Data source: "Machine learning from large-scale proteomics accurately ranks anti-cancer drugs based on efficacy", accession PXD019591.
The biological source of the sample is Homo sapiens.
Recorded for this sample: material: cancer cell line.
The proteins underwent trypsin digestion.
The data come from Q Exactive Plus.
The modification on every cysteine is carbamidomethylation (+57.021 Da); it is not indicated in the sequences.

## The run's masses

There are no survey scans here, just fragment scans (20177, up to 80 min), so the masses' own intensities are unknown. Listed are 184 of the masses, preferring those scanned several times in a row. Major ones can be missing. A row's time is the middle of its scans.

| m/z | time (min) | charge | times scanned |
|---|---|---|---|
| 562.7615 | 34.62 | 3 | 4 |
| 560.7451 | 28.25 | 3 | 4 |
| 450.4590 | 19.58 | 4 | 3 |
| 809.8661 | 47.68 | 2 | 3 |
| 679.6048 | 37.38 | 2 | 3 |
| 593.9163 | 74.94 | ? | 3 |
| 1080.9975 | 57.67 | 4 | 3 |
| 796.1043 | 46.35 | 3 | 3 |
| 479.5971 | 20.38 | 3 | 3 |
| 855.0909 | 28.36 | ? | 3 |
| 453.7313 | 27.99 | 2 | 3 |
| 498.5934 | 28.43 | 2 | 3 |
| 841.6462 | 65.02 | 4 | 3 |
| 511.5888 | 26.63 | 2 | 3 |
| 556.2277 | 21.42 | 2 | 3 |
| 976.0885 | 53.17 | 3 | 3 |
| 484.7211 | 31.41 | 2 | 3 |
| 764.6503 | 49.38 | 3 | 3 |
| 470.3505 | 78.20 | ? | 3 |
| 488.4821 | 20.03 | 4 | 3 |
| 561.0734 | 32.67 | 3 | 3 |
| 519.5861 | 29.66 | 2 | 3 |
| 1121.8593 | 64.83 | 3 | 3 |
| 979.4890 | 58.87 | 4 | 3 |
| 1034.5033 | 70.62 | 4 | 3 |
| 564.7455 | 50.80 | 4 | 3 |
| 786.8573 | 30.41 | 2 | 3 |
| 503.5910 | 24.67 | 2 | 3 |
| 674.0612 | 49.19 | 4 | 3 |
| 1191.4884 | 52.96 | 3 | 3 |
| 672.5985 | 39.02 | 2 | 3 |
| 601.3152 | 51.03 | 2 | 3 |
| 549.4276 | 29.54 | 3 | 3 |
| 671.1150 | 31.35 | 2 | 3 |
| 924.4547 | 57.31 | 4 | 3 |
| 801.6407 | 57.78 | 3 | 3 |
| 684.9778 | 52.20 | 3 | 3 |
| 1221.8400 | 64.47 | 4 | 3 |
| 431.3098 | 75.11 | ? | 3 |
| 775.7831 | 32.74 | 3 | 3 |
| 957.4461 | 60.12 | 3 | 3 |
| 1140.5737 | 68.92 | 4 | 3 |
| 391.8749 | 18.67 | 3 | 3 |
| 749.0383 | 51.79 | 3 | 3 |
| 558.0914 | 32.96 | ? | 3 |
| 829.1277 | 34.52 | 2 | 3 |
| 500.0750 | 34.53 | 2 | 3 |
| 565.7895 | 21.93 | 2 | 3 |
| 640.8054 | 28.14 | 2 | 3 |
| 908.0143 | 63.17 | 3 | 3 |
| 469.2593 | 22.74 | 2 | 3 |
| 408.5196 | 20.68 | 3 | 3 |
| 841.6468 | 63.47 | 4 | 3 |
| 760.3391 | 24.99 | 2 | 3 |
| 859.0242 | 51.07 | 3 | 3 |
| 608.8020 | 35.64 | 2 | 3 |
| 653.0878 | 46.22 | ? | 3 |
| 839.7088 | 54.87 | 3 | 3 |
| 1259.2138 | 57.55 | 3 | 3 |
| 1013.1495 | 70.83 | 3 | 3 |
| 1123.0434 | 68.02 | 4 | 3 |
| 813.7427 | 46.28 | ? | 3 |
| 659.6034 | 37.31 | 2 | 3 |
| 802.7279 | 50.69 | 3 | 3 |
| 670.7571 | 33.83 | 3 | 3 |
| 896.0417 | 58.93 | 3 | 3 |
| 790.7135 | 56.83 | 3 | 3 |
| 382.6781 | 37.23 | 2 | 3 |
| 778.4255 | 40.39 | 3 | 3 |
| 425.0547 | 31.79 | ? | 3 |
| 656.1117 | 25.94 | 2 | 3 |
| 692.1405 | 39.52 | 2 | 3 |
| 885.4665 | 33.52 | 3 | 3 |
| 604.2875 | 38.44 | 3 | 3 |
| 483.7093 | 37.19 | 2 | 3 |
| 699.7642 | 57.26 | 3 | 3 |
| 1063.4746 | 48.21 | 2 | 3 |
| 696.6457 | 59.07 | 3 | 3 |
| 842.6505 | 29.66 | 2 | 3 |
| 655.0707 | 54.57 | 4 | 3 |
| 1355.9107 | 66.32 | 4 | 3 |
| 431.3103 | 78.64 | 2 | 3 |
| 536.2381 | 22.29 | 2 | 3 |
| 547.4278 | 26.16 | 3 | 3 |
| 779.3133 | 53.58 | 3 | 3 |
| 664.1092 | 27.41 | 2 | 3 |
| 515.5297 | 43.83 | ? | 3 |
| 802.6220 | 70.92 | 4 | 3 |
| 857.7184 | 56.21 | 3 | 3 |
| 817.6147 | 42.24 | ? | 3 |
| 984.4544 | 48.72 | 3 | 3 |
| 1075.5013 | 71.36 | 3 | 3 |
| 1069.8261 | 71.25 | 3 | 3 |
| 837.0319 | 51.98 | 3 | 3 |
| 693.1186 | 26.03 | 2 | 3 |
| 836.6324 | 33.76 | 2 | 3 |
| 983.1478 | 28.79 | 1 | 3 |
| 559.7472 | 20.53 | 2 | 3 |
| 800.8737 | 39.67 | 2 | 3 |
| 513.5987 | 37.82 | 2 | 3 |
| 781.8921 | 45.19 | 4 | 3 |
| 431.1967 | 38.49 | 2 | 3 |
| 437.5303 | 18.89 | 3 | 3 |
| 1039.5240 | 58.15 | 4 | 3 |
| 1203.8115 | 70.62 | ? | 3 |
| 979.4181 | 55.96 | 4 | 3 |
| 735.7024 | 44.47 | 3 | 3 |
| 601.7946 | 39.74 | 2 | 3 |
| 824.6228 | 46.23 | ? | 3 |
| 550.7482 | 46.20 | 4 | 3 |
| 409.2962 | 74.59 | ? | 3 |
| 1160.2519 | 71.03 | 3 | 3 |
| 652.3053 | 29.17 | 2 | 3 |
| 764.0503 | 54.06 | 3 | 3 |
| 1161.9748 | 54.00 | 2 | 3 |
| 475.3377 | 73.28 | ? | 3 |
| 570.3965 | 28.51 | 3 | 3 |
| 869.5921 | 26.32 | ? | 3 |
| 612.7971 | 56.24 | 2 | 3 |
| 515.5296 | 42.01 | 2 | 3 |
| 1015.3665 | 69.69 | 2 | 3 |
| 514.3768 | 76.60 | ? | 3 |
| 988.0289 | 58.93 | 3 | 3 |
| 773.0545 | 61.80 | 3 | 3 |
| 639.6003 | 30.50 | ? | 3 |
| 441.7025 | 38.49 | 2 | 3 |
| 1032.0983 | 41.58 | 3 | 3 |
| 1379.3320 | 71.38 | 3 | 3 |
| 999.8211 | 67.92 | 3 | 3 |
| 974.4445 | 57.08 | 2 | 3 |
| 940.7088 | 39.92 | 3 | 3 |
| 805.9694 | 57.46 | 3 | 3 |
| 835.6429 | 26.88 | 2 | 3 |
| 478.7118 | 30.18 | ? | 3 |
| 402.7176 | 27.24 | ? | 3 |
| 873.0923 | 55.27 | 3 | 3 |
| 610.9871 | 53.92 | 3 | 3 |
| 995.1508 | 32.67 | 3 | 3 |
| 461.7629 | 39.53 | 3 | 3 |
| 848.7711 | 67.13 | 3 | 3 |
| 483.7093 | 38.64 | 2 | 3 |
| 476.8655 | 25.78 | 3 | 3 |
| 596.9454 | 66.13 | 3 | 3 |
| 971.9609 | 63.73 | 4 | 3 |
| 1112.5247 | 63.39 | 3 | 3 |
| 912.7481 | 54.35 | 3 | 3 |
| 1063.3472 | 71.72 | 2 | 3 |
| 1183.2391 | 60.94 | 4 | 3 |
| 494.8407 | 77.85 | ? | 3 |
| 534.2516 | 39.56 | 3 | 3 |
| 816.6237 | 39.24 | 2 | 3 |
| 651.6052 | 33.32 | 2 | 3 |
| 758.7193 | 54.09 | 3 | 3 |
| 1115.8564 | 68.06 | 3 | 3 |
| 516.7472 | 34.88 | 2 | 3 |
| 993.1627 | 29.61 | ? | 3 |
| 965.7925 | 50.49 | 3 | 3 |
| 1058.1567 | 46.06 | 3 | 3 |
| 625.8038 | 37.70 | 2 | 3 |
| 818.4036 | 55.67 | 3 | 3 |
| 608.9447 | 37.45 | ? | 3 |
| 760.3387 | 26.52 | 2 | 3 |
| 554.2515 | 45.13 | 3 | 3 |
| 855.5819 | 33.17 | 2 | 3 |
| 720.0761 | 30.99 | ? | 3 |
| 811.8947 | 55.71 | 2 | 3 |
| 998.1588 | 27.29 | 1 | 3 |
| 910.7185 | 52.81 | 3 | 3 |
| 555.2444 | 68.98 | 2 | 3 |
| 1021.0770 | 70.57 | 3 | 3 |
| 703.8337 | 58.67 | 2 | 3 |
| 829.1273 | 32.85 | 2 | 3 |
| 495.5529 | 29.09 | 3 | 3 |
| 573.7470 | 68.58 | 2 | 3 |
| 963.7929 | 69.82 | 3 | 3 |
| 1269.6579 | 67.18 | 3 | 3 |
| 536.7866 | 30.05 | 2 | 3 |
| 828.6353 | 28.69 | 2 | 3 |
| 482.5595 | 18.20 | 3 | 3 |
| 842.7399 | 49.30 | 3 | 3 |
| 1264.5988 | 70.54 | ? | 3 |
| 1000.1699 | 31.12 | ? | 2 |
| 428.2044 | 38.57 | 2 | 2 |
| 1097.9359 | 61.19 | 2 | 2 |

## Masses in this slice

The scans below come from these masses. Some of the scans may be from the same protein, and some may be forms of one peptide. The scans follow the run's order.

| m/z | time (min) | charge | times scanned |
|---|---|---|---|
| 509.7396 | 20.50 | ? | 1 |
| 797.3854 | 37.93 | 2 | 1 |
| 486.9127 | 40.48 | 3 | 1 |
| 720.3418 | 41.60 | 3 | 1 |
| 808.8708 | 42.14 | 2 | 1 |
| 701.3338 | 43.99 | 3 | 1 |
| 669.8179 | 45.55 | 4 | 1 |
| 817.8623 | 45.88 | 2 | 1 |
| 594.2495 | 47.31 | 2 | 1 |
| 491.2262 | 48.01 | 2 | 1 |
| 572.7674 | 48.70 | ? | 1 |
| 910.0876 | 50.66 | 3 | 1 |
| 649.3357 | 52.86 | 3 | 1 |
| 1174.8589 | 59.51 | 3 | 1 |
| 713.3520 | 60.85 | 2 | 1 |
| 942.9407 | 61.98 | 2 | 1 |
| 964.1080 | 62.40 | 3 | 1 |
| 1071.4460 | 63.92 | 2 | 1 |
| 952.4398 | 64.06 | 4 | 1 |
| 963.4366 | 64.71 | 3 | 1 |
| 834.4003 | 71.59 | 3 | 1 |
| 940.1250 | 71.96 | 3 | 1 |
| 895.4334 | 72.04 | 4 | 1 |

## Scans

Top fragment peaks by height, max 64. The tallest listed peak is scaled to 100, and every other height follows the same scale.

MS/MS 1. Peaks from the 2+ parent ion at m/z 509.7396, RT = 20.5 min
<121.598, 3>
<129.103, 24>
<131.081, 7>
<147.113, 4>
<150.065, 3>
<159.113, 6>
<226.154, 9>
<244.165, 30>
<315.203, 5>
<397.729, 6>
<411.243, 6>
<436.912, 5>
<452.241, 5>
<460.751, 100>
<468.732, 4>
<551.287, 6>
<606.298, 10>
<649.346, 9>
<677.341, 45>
First choice: KKT(ph)IGS(ph)PK [0.65]
Peak assignments: 147.11 y1 | 244.17 y2 | 551.29 b4 | 129.10 y1-H2O | 226.15 y2-H2O | 677.34 b6-H3PO4 | 460.75 p-H3PO4²⁺

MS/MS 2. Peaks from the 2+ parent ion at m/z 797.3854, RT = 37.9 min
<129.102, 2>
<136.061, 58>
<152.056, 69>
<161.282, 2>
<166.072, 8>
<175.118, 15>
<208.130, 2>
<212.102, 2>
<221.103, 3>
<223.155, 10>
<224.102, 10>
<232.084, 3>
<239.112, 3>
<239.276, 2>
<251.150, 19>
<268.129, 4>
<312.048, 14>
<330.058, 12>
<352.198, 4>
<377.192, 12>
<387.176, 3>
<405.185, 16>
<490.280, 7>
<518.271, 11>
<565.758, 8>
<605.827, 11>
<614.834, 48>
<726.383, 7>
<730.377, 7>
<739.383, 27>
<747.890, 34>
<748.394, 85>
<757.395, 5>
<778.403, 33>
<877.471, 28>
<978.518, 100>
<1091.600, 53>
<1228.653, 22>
First choice: S(ph)PTHLTVSSTNTLR [0.90]
Peak assignments: 175.12 y1 | 778.40 y7 | 877.47 y8 | 978.52 y9 | 1091.60 y10 | 1228.65 y11 | 614.83 y11²⁺ | 605.83 y11-H2O²⁺ | 268.13 b3-H3PO4 | 405.19 b4-H3PO4 | 518.27 b5-H3PO4 | 748.39 p-H3PO4²⁺ | 221.10 internal-TH-H2O | 223.16 internal-HL-CO | 239.11 internal-TH | 251.15 internal-HL | 352.20 internal-THL

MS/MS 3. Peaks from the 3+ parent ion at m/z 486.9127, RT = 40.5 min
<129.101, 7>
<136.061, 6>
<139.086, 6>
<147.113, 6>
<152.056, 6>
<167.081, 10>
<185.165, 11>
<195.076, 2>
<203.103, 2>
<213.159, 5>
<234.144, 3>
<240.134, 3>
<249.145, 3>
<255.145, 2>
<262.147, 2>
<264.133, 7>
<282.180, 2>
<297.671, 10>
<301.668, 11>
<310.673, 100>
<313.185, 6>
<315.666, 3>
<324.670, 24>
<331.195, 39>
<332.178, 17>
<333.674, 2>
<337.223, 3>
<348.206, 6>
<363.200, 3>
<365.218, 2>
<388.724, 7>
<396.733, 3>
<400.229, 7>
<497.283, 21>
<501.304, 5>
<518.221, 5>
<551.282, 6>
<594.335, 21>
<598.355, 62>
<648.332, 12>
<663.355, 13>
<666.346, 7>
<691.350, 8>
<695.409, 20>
First choice: EKELS(ph)PPPGLPSK [0.99]
Peak assignments: 147.11 y1 | 234.14 y2 | 331.20 y3 | 501.30 y5 | 598.36 y6 | 695.41 y7 | 348.21 y7²⁺ | 396.73 y8²⁺ | 129.10 y1-H2O | 313.19 y3-H2O | 240.13 b2-H2O | 666.35 b6-H3PO4 | 333.67 b6-H3PO4²⁺ | 365.22 internal-PPGL

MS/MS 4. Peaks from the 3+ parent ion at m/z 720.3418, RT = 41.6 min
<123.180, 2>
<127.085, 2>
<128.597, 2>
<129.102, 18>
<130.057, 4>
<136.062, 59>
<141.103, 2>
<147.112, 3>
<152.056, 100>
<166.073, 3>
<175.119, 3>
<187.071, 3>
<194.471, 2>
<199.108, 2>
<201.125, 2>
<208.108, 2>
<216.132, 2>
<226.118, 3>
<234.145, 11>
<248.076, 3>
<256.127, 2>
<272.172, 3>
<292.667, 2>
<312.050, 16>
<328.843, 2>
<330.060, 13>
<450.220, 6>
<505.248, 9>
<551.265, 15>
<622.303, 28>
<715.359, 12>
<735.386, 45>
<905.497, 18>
First choice: KVTAEADSSS(ph)PTGILATSESK [0.70]; KVTAEADSS(ph)SPTGILATSESK [0.15]
The fragments leave the site open.
Peak assignments (top candidate): 147.11 y1 | 234.15 y2 | 450.22 y4 | 551.27 y5 | 622.30 y6 | 735.39 y7 | 905.50 y9 | 715.36 b7 | 129.10 y1-H2O | 216.13 y2-H2O | 256.13 internal-PTG

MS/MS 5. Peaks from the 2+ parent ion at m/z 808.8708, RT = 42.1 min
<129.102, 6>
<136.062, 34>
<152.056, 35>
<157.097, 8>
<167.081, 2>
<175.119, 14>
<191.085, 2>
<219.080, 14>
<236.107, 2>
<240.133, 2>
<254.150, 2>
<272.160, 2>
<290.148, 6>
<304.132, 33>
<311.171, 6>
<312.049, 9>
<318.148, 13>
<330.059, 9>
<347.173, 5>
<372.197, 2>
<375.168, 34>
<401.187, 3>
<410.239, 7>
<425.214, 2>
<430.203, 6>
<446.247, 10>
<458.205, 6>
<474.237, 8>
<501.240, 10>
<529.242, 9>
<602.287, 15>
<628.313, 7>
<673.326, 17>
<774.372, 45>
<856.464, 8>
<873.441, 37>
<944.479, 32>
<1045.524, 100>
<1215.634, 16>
First choice: GVM(ox)AVTAVTATAAS(ph)DR [0.98]
Peak assignments: 175.12 y1 | 290.15 y2 | 157.10 b2 | 304.13 b3 | 375.17 b4 | 474.24 b5 | 430.20 y4-H3PO4 | 501.24 y5-H3PO4 | 602.29 y6-H3PO4 | 673.33 y7-H3PO4 | 774.37 y8-H3PO4 | 873.44 y9-H3PO4 | 944.48 y10-H3PO4 | 1045.52 y11-H3PO4 | 1215.63 y13-H3PO4 | 240.13 b3-CH4SO | 311.17 b4-CH4SO | 410.24 b5-CH4SO | 628.31 b7-H2O | 129.10 a2 | 347.17 a4 | 191.09 internal-M(ox)A-CO | 219.08 internal-M(ox)A | 254.15 internal-AVT-H2O | 272.16 internal-AVT | 318.15 internal-VM(ox)A

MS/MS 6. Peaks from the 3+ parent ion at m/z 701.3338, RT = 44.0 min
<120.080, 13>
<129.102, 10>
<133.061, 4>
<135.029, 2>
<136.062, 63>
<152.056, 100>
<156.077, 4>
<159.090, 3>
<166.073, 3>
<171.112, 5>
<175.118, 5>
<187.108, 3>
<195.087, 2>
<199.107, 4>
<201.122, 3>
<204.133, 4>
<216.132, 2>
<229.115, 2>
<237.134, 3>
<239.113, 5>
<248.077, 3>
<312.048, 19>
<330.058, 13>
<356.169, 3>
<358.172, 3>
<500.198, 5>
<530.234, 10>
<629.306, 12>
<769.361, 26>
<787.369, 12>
First choice: unknown

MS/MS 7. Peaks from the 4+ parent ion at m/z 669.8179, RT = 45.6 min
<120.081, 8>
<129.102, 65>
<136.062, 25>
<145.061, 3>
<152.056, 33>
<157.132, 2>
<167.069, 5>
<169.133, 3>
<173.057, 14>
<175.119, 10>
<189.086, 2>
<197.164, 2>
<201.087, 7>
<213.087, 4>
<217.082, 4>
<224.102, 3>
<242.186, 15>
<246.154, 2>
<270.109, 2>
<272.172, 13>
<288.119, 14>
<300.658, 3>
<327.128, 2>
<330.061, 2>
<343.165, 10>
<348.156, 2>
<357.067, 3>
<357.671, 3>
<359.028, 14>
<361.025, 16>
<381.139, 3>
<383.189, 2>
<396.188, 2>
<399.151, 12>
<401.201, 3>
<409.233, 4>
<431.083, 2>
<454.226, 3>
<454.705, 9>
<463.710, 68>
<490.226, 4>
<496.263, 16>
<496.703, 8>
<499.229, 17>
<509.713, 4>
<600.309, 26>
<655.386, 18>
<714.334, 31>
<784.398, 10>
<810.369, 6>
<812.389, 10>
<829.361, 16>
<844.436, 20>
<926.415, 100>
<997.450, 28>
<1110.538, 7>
First choice: LKPSASFGS(ph)PVQSEALAPDSMSHPR [0.55]; LKPSASFGSPVQS(ph)EALAPDSMSHPR [0.15]; LKPSAS(ph)FGSPVQSEALAPDSMSHPR [0.10]; LKPS(ph)ASFGSPVQSEALAPDSMSHPR [0.05]
The fragments leave the site open.
Peak assignments (top candidate): 175.12 y1 | 272.17 y2 | 409.23 y3 | 496.26 y4 | 714.33 y6 | 357.67 y6²⁺ | 829.36 y7 | 926.42 y8 | 463.71 y8²⁺ | 997.45 y9 | 499.23 y9²⁺ | 1110.54 y10 | 242.19 b2 | 454.71 y8-H2O²⁺ | 490.23 y9-H2O²⁺ | 189.09 internal-SE-CO | 201.09 internal-EA | 213.09 internal-PD | 217.08 internal-SE | 270.11 internal-SEA-H2O | 288.12 internal-SEA | 401.20 internal-SEAL | 120.08 F immonium

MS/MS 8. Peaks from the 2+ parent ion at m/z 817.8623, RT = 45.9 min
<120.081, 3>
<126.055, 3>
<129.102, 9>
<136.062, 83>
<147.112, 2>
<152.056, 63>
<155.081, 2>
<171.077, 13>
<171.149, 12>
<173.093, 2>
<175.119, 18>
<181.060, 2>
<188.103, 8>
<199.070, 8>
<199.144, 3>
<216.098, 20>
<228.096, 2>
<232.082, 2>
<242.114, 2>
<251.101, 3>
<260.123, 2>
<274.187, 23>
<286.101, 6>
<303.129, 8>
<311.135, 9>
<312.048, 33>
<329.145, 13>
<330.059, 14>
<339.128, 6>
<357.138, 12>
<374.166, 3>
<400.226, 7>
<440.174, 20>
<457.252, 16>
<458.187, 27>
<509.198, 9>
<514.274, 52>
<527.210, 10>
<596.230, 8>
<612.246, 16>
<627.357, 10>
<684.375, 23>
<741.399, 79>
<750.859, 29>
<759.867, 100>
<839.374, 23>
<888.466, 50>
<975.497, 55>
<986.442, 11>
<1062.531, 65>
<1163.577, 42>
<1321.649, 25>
First choice: QSSATSSFGGLGGGS(ph)VR [0.99]
Peak assignments: 175.12 y1 | 274.19 y2 | 612.25 y6 | 839.37 y9 | 986.44 y10 | 216.10 b2 | 303.13 b3 | 374.17 b4 | 400.23 y4-H3PO4 | 457.25 y5-H3PO4 | 514.27 y6-H3PO4 | 627.36 y7-H3PO4 | 684.38 y8-H3PO4 | 741.40 y9-H3PO4 | 888.47 y10-H3PO4 | 975.50 y11-H3PO4 | 1062.53 y12-H3PO4 | 1163.58 y13-H3PO4 | 1321.65 y15-H3PO4 | 199.07 b2-NH3 | 286.10 b3-NH3 | 357.14 b4-NH3 | 458.19 b5-NH3 | 188.10 a2 | 155.08 internal-AT-H2O | 173.09 internal-AT | 242.11 internal-SAT-H2O | 260.12 internal-SAT | 120.08 F immonium

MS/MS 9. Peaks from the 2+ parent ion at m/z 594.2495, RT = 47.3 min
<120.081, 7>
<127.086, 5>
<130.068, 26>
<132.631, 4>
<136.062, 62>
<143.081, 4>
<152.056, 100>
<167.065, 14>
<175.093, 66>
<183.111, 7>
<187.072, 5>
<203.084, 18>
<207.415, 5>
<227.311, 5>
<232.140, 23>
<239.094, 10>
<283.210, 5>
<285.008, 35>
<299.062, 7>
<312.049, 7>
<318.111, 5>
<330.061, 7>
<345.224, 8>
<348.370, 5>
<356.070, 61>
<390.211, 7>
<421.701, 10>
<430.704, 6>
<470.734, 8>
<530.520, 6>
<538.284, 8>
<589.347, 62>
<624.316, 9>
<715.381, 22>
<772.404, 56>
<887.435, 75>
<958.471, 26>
First choice: MADGGS(ph)PFLGR [0.99]
Peak assignments: 232.14 y2 | 345.22 y3 | 589.35 y5 | 203.08 b2 | 318.11 b3 | 715.38 y7-H3PO4 | 772.40 y8-H3PO4 | 887.44 y9-H3PO4 | 958.47 y10-H3PO4 | 175.09 a2 | 187.07 internal-AD | 120.08 F immonium

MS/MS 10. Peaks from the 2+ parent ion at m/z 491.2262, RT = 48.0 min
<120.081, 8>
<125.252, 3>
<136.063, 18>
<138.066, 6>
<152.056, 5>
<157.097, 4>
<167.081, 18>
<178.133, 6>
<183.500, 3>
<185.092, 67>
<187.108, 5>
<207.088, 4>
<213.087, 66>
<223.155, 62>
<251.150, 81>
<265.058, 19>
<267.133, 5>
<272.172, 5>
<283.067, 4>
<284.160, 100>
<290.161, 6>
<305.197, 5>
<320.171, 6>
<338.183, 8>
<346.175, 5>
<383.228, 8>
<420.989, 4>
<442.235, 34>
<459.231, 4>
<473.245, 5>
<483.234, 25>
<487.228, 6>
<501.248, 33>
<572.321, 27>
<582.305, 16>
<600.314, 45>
First choice: HLSYVVS(ph)P [0.99]
Peak assignments: 283.07 y2 | 251.15 b2 | 338.18 b3 | 501.25 b4 | 600.31 b5 | 185.09 y2-H3PO4 | 265.06 y2-H2O | 284.16 y3-H3PO4 | 383.23 y4-H3PO4 | 320.17 b3-H2O | 483.23 b4-H2O | 582.31 b5-H2O | 223.16 a2 | 572.32 a5 | 442.24 p-H3PO4²⁺

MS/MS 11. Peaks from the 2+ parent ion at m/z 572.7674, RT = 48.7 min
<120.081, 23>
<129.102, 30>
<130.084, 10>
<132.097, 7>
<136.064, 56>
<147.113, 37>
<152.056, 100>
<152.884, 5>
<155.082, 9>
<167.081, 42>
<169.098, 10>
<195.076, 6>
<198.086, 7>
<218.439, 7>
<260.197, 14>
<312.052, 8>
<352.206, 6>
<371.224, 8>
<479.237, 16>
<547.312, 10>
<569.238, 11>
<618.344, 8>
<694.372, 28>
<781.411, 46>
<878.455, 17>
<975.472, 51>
First choice: VS(ph)PSFSAELK [0.99]
Peak assignments: 147.11 y1 | 260.20 y2 | 547.31 y5 | 694.37 y6 | 781.41 y7 | 878.46 y8 | 129.10 y1-H2O | 130.08 y1-NH3 | 371.22 y3-H2O | 169.10 b2-H3PO4 | 120.08 F immonium

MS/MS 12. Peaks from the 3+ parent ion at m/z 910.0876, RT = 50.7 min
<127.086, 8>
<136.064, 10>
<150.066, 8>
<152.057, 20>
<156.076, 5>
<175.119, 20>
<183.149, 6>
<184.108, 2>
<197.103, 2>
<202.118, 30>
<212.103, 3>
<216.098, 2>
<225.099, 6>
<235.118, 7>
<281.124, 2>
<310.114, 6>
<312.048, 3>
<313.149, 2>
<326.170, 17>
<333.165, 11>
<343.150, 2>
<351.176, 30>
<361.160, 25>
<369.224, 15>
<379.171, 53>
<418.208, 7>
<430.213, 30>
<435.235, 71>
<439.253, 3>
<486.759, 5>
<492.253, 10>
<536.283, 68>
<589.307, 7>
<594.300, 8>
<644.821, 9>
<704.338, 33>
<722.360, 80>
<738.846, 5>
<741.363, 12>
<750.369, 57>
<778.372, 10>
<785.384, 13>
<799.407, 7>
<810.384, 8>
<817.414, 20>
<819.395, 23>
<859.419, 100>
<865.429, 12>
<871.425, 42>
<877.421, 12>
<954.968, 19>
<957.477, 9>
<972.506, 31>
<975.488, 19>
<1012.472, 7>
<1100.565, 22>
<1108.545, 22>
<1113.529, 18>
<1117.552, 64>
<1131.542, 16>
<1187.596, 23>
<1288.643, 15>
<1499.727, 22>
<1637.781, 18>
First choice: GPSHPLDLGTSS(ph)PNTSQIHWTPYR [0.85]; GPSHPLDLGTS(ph)SPNTSQIHWTPYR [0.15]
The fragments leave the site open.
Peak assignments (top candidate): 175.12 y1 | 435.24 y3 | 536.28 y4 | 722.36 y5 | 859.42 y6 | 430.21 y6²⁺ | 972.51 y7 | 486.76 y7²⁺ | 1100.57 y8 | 1187.60 y9 | 594.30 y9²⁺ | 1288.64 y10 | 644.82 y10²⁺ | 1499.73 y12 | 750.37 y12²⁺ | 379.17 b4 | 589.31 b6 | 704.34 b7 | 817.41 b8 | 975.49 b10 | 418.21 y3-NH3 | 741.36 y12-H2O²⁺ | 361.16 b4-H2O | 799.41 b8-H2O | 957.48 b10-H2O | 1131.54 b12-H3PO4 | 954.97 b19-H3PO4²⁺ | 127.09 a2 | 351.18 a4 | 877.42 p-H3PO4³⁺ | 184.11 internal-PN-CO | 197.10 internal-SH-CO | 212.10 internal-PN | 216.10 internal-NT | 225.10 internal-SH | 235.12 internal-HP | 313.15 internal-PNT | 326.17 internal-PLD | 439.25 internal-PLDL

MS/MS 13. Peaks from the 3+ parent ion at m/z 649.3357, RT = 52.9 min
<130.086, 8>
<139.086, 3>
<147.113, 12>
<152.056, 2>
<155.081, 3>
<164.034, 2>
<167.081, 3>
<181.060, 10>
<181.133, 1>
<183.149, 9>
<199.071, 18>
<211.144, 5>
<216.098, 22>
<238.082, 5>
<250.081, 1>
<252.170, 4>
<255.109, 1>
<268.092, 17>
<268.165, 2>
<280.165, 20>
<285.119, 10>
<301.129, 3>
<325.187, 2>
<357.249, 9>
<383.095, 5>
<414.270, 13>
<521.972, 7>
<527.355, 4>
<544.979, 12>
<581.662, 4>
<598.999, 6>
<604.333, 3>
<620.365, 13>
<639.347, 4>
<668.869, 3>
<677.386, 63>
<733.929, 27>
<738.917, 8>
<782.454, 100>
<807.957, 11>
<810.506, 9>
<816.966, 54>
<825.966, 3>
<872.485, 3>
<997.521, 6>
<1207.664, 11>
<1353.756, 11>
First choice: SQS(ph)PINCIRPSVLGPLK [0.99]
Peak assignments: 147.11 y1 | 357.25 y3 | 414.27 y4 | 527.36 y5 | 810.51 y8 | 620.37 y11²⁺ | 1353.76 y12 | 677.39 y12²⁺ | 733.93 y13²⁺ | 782.45 y14²⁺ | 521.97 y14³⁺ | 216.10 b2 | 383.10 b3 | 130.09 y1-NH3 | 668.87 y12-NH3²⁺ | 816.97 y15-H3PO4²⁺ | 199.07 b2-NH3 | 285.12 b3-H3PO4 | 155.08 internal-GP | 183.15 internal-PI-CO | 211.14 internal-PI | 268.17 internal-LGP | 325.19 internal-PIN

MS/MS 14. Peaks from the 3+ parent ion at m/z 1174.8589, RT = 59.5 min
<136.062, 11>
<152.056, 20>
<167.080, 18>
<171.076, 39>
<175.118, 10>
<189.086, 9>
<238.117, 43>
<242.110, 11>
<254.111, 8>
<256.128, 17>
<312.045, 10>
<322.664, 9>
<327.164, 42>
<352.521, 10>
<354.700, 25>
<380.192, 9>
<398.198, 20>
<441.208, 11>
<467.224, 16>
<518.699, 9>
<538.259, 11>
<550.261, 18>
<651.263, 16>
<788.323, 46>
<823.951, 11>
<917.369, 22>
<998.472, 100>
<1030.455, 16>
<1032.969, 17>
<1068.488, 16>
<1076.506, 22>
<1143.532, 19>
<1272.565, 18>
First choice: STAPSAAASASASAAASS(ph)PAGGGAEALELLEHCGVCR [0.70]
Peak assignments: 175.12 y1 | 651.26 y5 | 788.32 y6 | 917.37 y7 | 1030.46 y8 | 1143.53 y9 | 1272.57 y10 | 998.47 y19²⁺ | 189.09 b2 | 1032.97 y20-H3PO4²⁺ | 1076.51 y21-H3PO4²⁺ | 171.08 b2-H2O | 242.11 b3-H2O | 238.12 internal-APS-H2O | 256.13 internal-APS | 327.16 internal-APSA | 380.19 internal-LEH | 398.20 internal-PSAAA

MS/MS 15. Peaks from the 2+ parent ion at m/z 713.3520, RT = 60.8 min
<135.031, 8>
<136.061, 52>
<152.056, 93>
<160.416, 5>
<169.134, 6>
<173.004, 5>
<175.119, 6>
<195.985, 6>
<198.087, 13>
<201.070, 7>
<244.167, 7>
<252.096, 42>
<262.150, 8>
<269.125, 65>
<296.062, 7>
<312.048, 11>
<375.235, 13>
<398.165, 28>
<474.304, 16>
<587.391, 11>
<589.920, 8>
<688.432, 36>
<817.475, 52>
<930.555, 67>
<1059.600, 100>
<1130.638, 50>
First choice: S(ph)QAELETLVLSR [0.99]
Peak assignments: 175.12 y1 | 262.15 y2 | 375.24 y3 | 474.30 y4 | 587.39 y5 | 688.43 y6 | 817.48 y7 | 930.56 y8 | 1059.60 y9 | 1130.64 y10 | 296.06 b2 | 198.09 b2-H3PO4 | 269.13 b3-H3PO4 | 398.17 b4-H3PO4

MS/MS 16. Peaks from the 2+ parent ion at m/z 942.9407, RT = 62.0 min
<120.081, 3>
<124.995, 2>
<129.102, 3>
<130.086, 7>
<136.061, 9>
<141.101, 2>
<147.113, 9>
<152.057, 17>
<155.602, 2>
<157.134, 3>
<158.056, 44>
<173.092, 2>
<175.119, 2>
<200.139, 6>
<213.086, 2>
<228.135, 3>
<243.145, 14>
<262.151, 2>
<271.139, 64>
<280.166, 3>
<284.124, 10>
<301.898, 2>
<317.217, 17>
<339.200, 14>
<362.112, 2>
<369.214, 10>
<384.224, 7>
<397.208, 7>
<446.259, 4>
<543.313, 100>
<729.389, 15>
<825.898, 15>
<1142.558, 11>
First choice: (carb)-NLIDEDGNNQWPEGLK [0.90]
Peak assignments: 147.11 y1 | 317.22 y3 | 446.26 y4 | 543.31 y5 | 729.39 y6 | 1142.56 y10 | 158.06 b1 | 271.14 b2 | 384.22 b3 | 129.10 y1-H2O | 130.09 y1-NH3 | 243.15 a2 | 284.12 internal-PEG | 397.21 internal-PEGL

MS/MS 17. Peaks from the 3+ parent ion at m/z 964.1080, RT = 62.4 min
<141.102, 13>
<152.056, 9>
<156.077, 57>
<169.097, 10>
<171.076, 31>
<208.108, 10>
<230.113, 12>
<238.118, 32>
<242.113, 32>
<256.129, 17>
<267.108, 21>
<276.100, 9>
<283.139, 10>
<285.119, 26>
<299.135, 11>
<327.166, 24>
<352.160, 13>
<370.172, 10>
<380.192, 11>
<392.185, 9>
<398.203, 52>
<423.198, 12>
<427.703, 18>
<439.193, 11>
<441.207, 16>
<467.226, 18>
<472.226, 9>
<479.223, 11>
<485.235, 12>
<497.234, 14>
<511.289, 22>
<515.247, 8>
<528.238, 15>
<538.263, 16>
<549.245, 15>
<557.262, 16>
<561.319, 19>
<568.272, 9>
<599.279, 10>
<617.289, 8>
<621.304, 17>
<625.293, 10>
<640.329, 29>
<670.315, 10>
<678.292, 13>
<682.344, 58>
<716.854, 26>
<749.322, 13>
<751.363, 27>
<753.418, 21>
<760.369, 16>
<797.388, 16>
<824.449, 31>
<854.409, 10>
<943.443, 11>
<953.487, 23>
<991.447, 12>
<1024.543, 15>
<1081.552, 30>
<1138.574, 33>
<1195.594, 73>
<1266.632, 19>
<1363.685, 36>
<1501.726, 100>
First choice: STAPSAAAS(ph)ASASAAASSPAGGGAEALELLEH [0.40]; STAPSAAASASASAAASS(ph)PAGGGAEALELLEH [0.25]; STAPSAAASAS(ph)ASAAASSPAGGGAEALELLEH [0.15]; STAPSAAASASAS(ph)AAASSPAGGGAEALELLEH [0.15]
The fragments leave the site open.
Peak assignments (top candidate): 156.08 y1 | 285.12 y2 | 398.20 y3 | 511.29 y4 | 640.33 y5 | 753.42 y6 | 824.45 y7 | 953.49 y8 | 1081.55 y10 | 1138.57 y11 | 1195.59 y12 | 1266.63 y13 | 1363.69 y14 | 682.34 y14²⁺ | 515.25 b6 | 267.11 y2-H2O | 380.19 y3-H2O | 716.85 y15-H2O²⁺ | 760.37 y16-H2O²⁺ | 171.08 b2-H2O | 242.11 b3-H2O | 497.23 b6-H2O | 568.27 b7-H2O | 141.10 internal-AP-CO | 169.10 internal-AP | 230.11 internal-SAA | 238.12 internal-APS-H2O | 256.13 internal-APS | 283.14 internal-PAGG | 327.17 internal-APSA

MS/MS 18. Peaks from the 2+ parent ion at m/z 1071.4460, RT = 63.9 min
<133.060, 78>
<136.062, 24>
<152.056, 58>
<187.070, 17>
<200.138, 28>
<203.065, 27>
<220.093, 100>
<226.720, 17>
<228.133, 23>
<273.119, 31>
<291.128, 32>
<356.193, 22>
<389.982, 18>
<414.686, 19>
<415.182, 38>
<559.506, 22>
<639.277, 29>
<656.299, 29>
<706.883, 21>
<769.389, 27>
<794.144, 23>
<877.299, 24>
First choice: NLQDGQIS(ph)DTGDLGEDIASN [0.55]; NLQDGQISDT(ph)GDLGEDIASN [0.35]
The fragments leave the site open.
Peak assignments (top candidate): 133.06 y1 | 220.09 y2 | 291.13 y3 | 228.13 b2 | 356.19 b3 | 656.30 b6 | 769.39 b7 | 203.07 y2-NH3 | 273.12 y3-H2O | 639.28 b6-NH3 | 200.14 a2 | 187.07 internal-GE | 415.18 internal-DLGE

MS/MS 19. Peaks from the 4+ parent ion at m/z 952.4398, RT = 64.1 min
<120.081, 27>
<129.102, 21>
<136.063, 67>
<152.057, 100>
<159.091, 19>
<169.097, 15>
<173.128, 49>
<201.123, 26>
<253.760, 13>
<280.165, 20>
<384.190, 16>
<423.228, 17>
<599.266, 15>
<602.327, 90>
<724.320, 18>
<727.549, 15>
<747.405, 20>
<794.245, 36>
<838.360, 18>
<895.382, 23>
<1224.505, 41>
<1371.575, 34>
First choice: SLAPEPVQIT(ph)PPAPSAQQSWAQAFGGSQGNSNSSSSR [0.45]; SLAPEPVQITPPAPS(ph)AQQSWAQAFGGSQGNSNSSSSR [0.05]; SLAPEPVQITPPAPSAQQS(ph)WAQAFGGSQGNSNSSSSR [0.05]
The fragments leave the site open.
Peak assignments (top candidate): 724.32 y7 | 838.36 y8 | 895.38 y9 | 1224.51 y13 | 1371.58 y14 | 201.12 b2 | 173.13 a2 | 120.08 F immonium | 159.09 W immonium

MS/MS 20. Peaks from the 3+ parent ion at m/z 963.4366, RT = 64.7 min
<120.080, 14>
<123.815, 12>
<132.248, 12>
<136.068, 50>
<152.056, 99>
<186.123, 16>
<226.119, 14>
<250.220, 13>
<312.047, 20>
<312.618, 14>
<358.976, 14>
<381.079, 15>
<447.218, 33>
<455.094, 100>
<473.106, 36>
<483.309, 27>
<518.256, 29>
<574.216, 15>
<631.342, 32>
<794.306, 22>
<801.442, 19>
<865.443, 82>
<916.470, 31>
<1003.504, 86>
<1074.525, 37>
First choice: FVSSSSSGAYGGGY(ph)GGVLTASDGLLAGNEK [0.10]; FVSSSSSGAY(ph)GGGYGGVLTASDGLLAGNEK [0.10]; FVSS(ph)SSSGAYGGGYGGVLTASDGLLAGNEK [0.10]; FVS(ph)SSSSGAYGGGYGGVLTASDGLLAGNEK [0.05]
The fragments leave the site open.
Peak assignments (top candidate): 447.22 y4 | 518.26 y5 | 631.34 y6 | 801.44 y8 | 916.47 y9 | 1003.50 y10 | 120.08 F immonium

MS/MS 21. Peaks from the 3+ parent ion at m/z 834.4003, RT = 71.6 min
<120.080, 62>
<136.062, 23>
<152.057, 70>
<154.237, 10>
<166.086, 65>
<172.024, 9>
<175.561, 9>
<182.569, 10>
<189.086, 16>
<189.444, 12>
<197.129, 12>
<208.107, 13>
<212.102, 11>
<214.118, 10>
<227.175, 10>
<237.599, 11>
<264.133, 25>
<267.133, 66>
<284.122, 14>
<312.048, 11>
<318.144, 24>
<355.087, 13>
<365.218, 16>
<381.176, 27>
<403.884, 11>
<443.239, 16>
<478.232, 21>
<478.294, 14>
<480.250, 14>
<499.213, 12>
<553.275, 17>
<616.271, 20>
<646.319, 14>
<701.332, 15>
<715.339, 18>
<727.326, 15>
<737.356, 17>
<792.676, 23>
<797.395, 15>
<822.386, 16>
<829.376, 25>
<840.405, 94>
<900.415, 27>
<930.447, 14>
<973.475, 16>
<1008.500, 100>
First choice: ILDPNTGEPAPVLSS(ph)PPPADVSTF [0.70]; ILDPNTGEPAPVLS(ph)SPPPADVSTF [0.20]
The fragments leave the site open.
Peak assignments (top candidate): 166.09 y1 | 267.13 y2 | 930.45 y9 | 227.18 b2 | 840.41 b8 | 1008.50 b10 | 284.12 internal-GEP | 365.22 internal-PAPV | 381.18 internal-PPAD | 478.23 internal-PPPAD | 499.21 internal-PNTGE | 120.08 F immonium

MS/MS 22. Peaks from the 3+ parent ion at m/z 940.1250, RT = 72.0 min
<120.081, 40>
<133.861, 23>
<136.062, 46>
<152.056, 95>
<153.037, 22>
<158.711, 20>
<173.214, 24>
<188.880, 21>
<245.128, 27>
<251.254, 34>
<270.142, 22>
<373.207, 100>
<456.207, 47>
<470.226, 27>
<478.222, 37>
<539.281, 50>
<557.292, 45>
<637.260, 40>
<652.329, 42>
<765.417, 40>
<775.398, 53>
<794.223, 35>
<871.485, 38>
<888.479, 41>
First choice: TGEPAPVLSSPPPADVS(ph)TFLAFPSPEK [0.45]; TGEPAPVLSS(ph)PPPADVSTFLAFPSPEK [0.35]; TGEPAPVLSSPPPADVST(ph)FLAFPSPEK [0.05]
The fragments leave the site open.
Peak assignments (top candidate): 373.21 y3 | 557.29 y5 | 775.40 y7 | 888.48 y8 | 456.21 b5 | 652.33 b7 | 765.42 b8 | 539.28 y5-H2O | 270.14 y5-H2O²⁺ | 245.13 internal-FP | 120.08 F immonium

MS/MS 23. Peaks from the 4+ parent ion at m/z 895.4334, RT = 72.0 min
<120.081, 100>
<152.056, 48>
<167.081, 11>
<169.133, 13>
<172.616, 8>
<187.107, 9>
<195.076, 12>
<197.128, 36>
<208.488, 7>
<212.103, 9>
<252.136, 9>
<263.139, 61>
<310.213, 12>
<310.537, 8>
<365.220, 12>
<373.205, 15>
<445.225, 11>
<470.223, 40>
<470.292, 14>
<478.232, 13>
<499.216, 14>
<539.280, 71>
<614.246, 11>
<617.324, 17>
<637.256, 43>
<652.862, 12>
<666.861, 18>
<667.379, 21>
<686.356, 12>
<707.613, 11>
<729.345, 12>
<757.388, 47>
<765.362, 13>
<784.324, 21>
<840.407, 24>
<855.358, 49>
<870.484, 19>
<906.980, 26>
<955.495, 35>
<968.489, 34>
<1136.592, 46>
First choice: KILDPNTGEPAPVLSS(ph)PPPADVSTFLAFPS(ph)PEK [0.40]; KILDPNTGEPAPVLSSPPPADVS(ph)TFLAFPS(ph)PEK [0.30]; KILDPNTGEPAPVLSSPPPADVST(ph)FLAFPS(ph)PEK [0.15]; KILDPNTGEPAPVLS(ph)SPPPADVSTFLAFPS(ph)PEK [0.10]
The fragments leave the site open.
Peak assignments (top candidate): 373.21 y3 | 187.11 y3²⁺ | 637.26 y5 | 784.32 y6 | 855.36 y7 | 470.29 b4 | 968.49 b9 | 1136.59 b11 | 617.32 b12²⁺ | 666.86 b13²⁺ | 539.28 y5-H3PO4 | 686.36 y6-H3PO4 | 757.39 y7-H3PO4 | 169.13 b3-H2O²⁺ | 197.13 internal-PV | 212.10 internal-PN | 310.21 internal-PVL | 470.22 internal-PADVS | 499.22 internal-PNTGE | 120.08 F immonium

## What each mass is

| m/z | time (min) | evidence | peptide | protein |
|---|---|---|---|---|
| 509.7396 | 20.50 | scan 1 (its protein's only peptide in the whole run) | KKT(ph)IGS(ph)PK (uncertain) | REV1, if the peptide is right (rests on one peptide) |
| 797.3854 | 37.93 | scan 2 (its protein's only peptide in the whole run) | S(ph)PTHLTVSSTNTLR | JMJD1C (rests on one peptide) |
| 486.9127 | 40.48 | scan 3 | EKELS(ph)PPPGLPSK | KIF21A |
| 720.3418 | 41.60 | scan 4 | KVTAEADSSS(ph)PTGILATSESK (uncertain) | SHTN1, if the peptide is right |
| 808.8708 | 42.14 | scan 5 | GVM(ox)AVTAVTATAAS(ph)DR | HDGFL2 |
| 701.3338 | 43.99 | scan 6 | no label | - |
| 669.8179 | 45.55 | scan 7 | LKPSASFGS(ph)PVQSEALAPDSMSHPR (site uncertain) | BLTP3A |
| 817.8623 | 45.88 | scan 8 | QSSATSSFGGLGGGS(ph)VR | KRT19 (or a close relative) |
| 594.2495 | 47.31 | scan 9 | MADGGS(ph)PFLGR | SORBS3 |
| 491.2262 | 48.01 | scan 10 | HLSYVVS(ph)P | ERRFI1 |
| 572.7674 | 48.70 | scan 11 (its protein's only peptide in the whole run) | VS(ph)PSFSAELK | ORC2 (rests on one peptide) |
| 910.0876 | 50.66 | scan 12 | GPSHPLDLGTSS(ph)PNTSQIHWTPYR (site uncertain) | SORBS3 |
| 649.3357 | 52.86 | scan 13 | SQS(ph)PINCIRPSVLGPLK | PABIR1 |
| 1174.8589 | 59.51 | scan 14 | STAPSAAASASASAAASS(ph)PAGGGAEALELLEHCGVCR (uncertain) | TRIM28, if the peptide is right |
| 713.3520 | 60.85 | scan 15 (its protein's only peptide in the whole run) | S(ph)QAELETLVLSR | PLIN5 (rests on one peptide) |
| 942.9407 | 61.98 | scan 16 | (carb)-NLIDEDGNNQWPEGLK | IPO5 |
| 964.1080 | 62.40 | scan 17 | STAPSAAAS(ph)ASASAAASSPAGGGAEALELLEH (site uncertain) | TRIM28 |
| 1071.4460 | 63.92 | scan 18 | NLQDGQIS(ph)DTGDLGEDIASN (site uncertain) | KIF21A |
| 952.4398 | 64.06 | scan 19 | SLAPEPVQIT(ph)PPAPSAQQSWAQAFGGSQGNSNSSSSR (only a guess) | BLTP3A, if the peptide is right |
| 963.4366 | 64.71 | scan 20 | FVSSSSSGAYGGGY(ph)GGVLTASDGLLAGNEK (only a guess) | KRT19 (or a close relative), if the peptide is right |
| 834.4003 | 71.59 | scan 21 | ILDPNTGEPAPVLSS(ph)PPPADVSTF (site uncertain) | RANGAP1 |
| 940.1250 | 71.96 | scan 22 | TGEPAPVLSSPPPADVS(ph)TFLAFPSPEK (site uncertain) | RANGAP1 |
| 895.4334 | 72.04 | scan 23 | KILDPNTGEPAPVLSS(ph)PPPADVSTFLAFPS(ph)PEK (site uncertain) | RANGAP1 |

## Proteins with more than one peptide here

- Scans 3 and 18: 2 peptides of Kinesin-like protein KIF21A (KIF21A, Q7Z4S6). These scans cover residues 1208-1220 and 1655-1674 of its 1674 residues.
- Scans 9 and 12: 2 peptides of Vinexin (SORBS3, O60504). These scans cover residues 343-353 and 595-618 of its 671 residues.
- Scans 21, 22 and 23: 3 peptides of Ran GTPase-activating protein 1 (RANGAP1, P46060). These scans cover residues 413-445 of its 587 residues.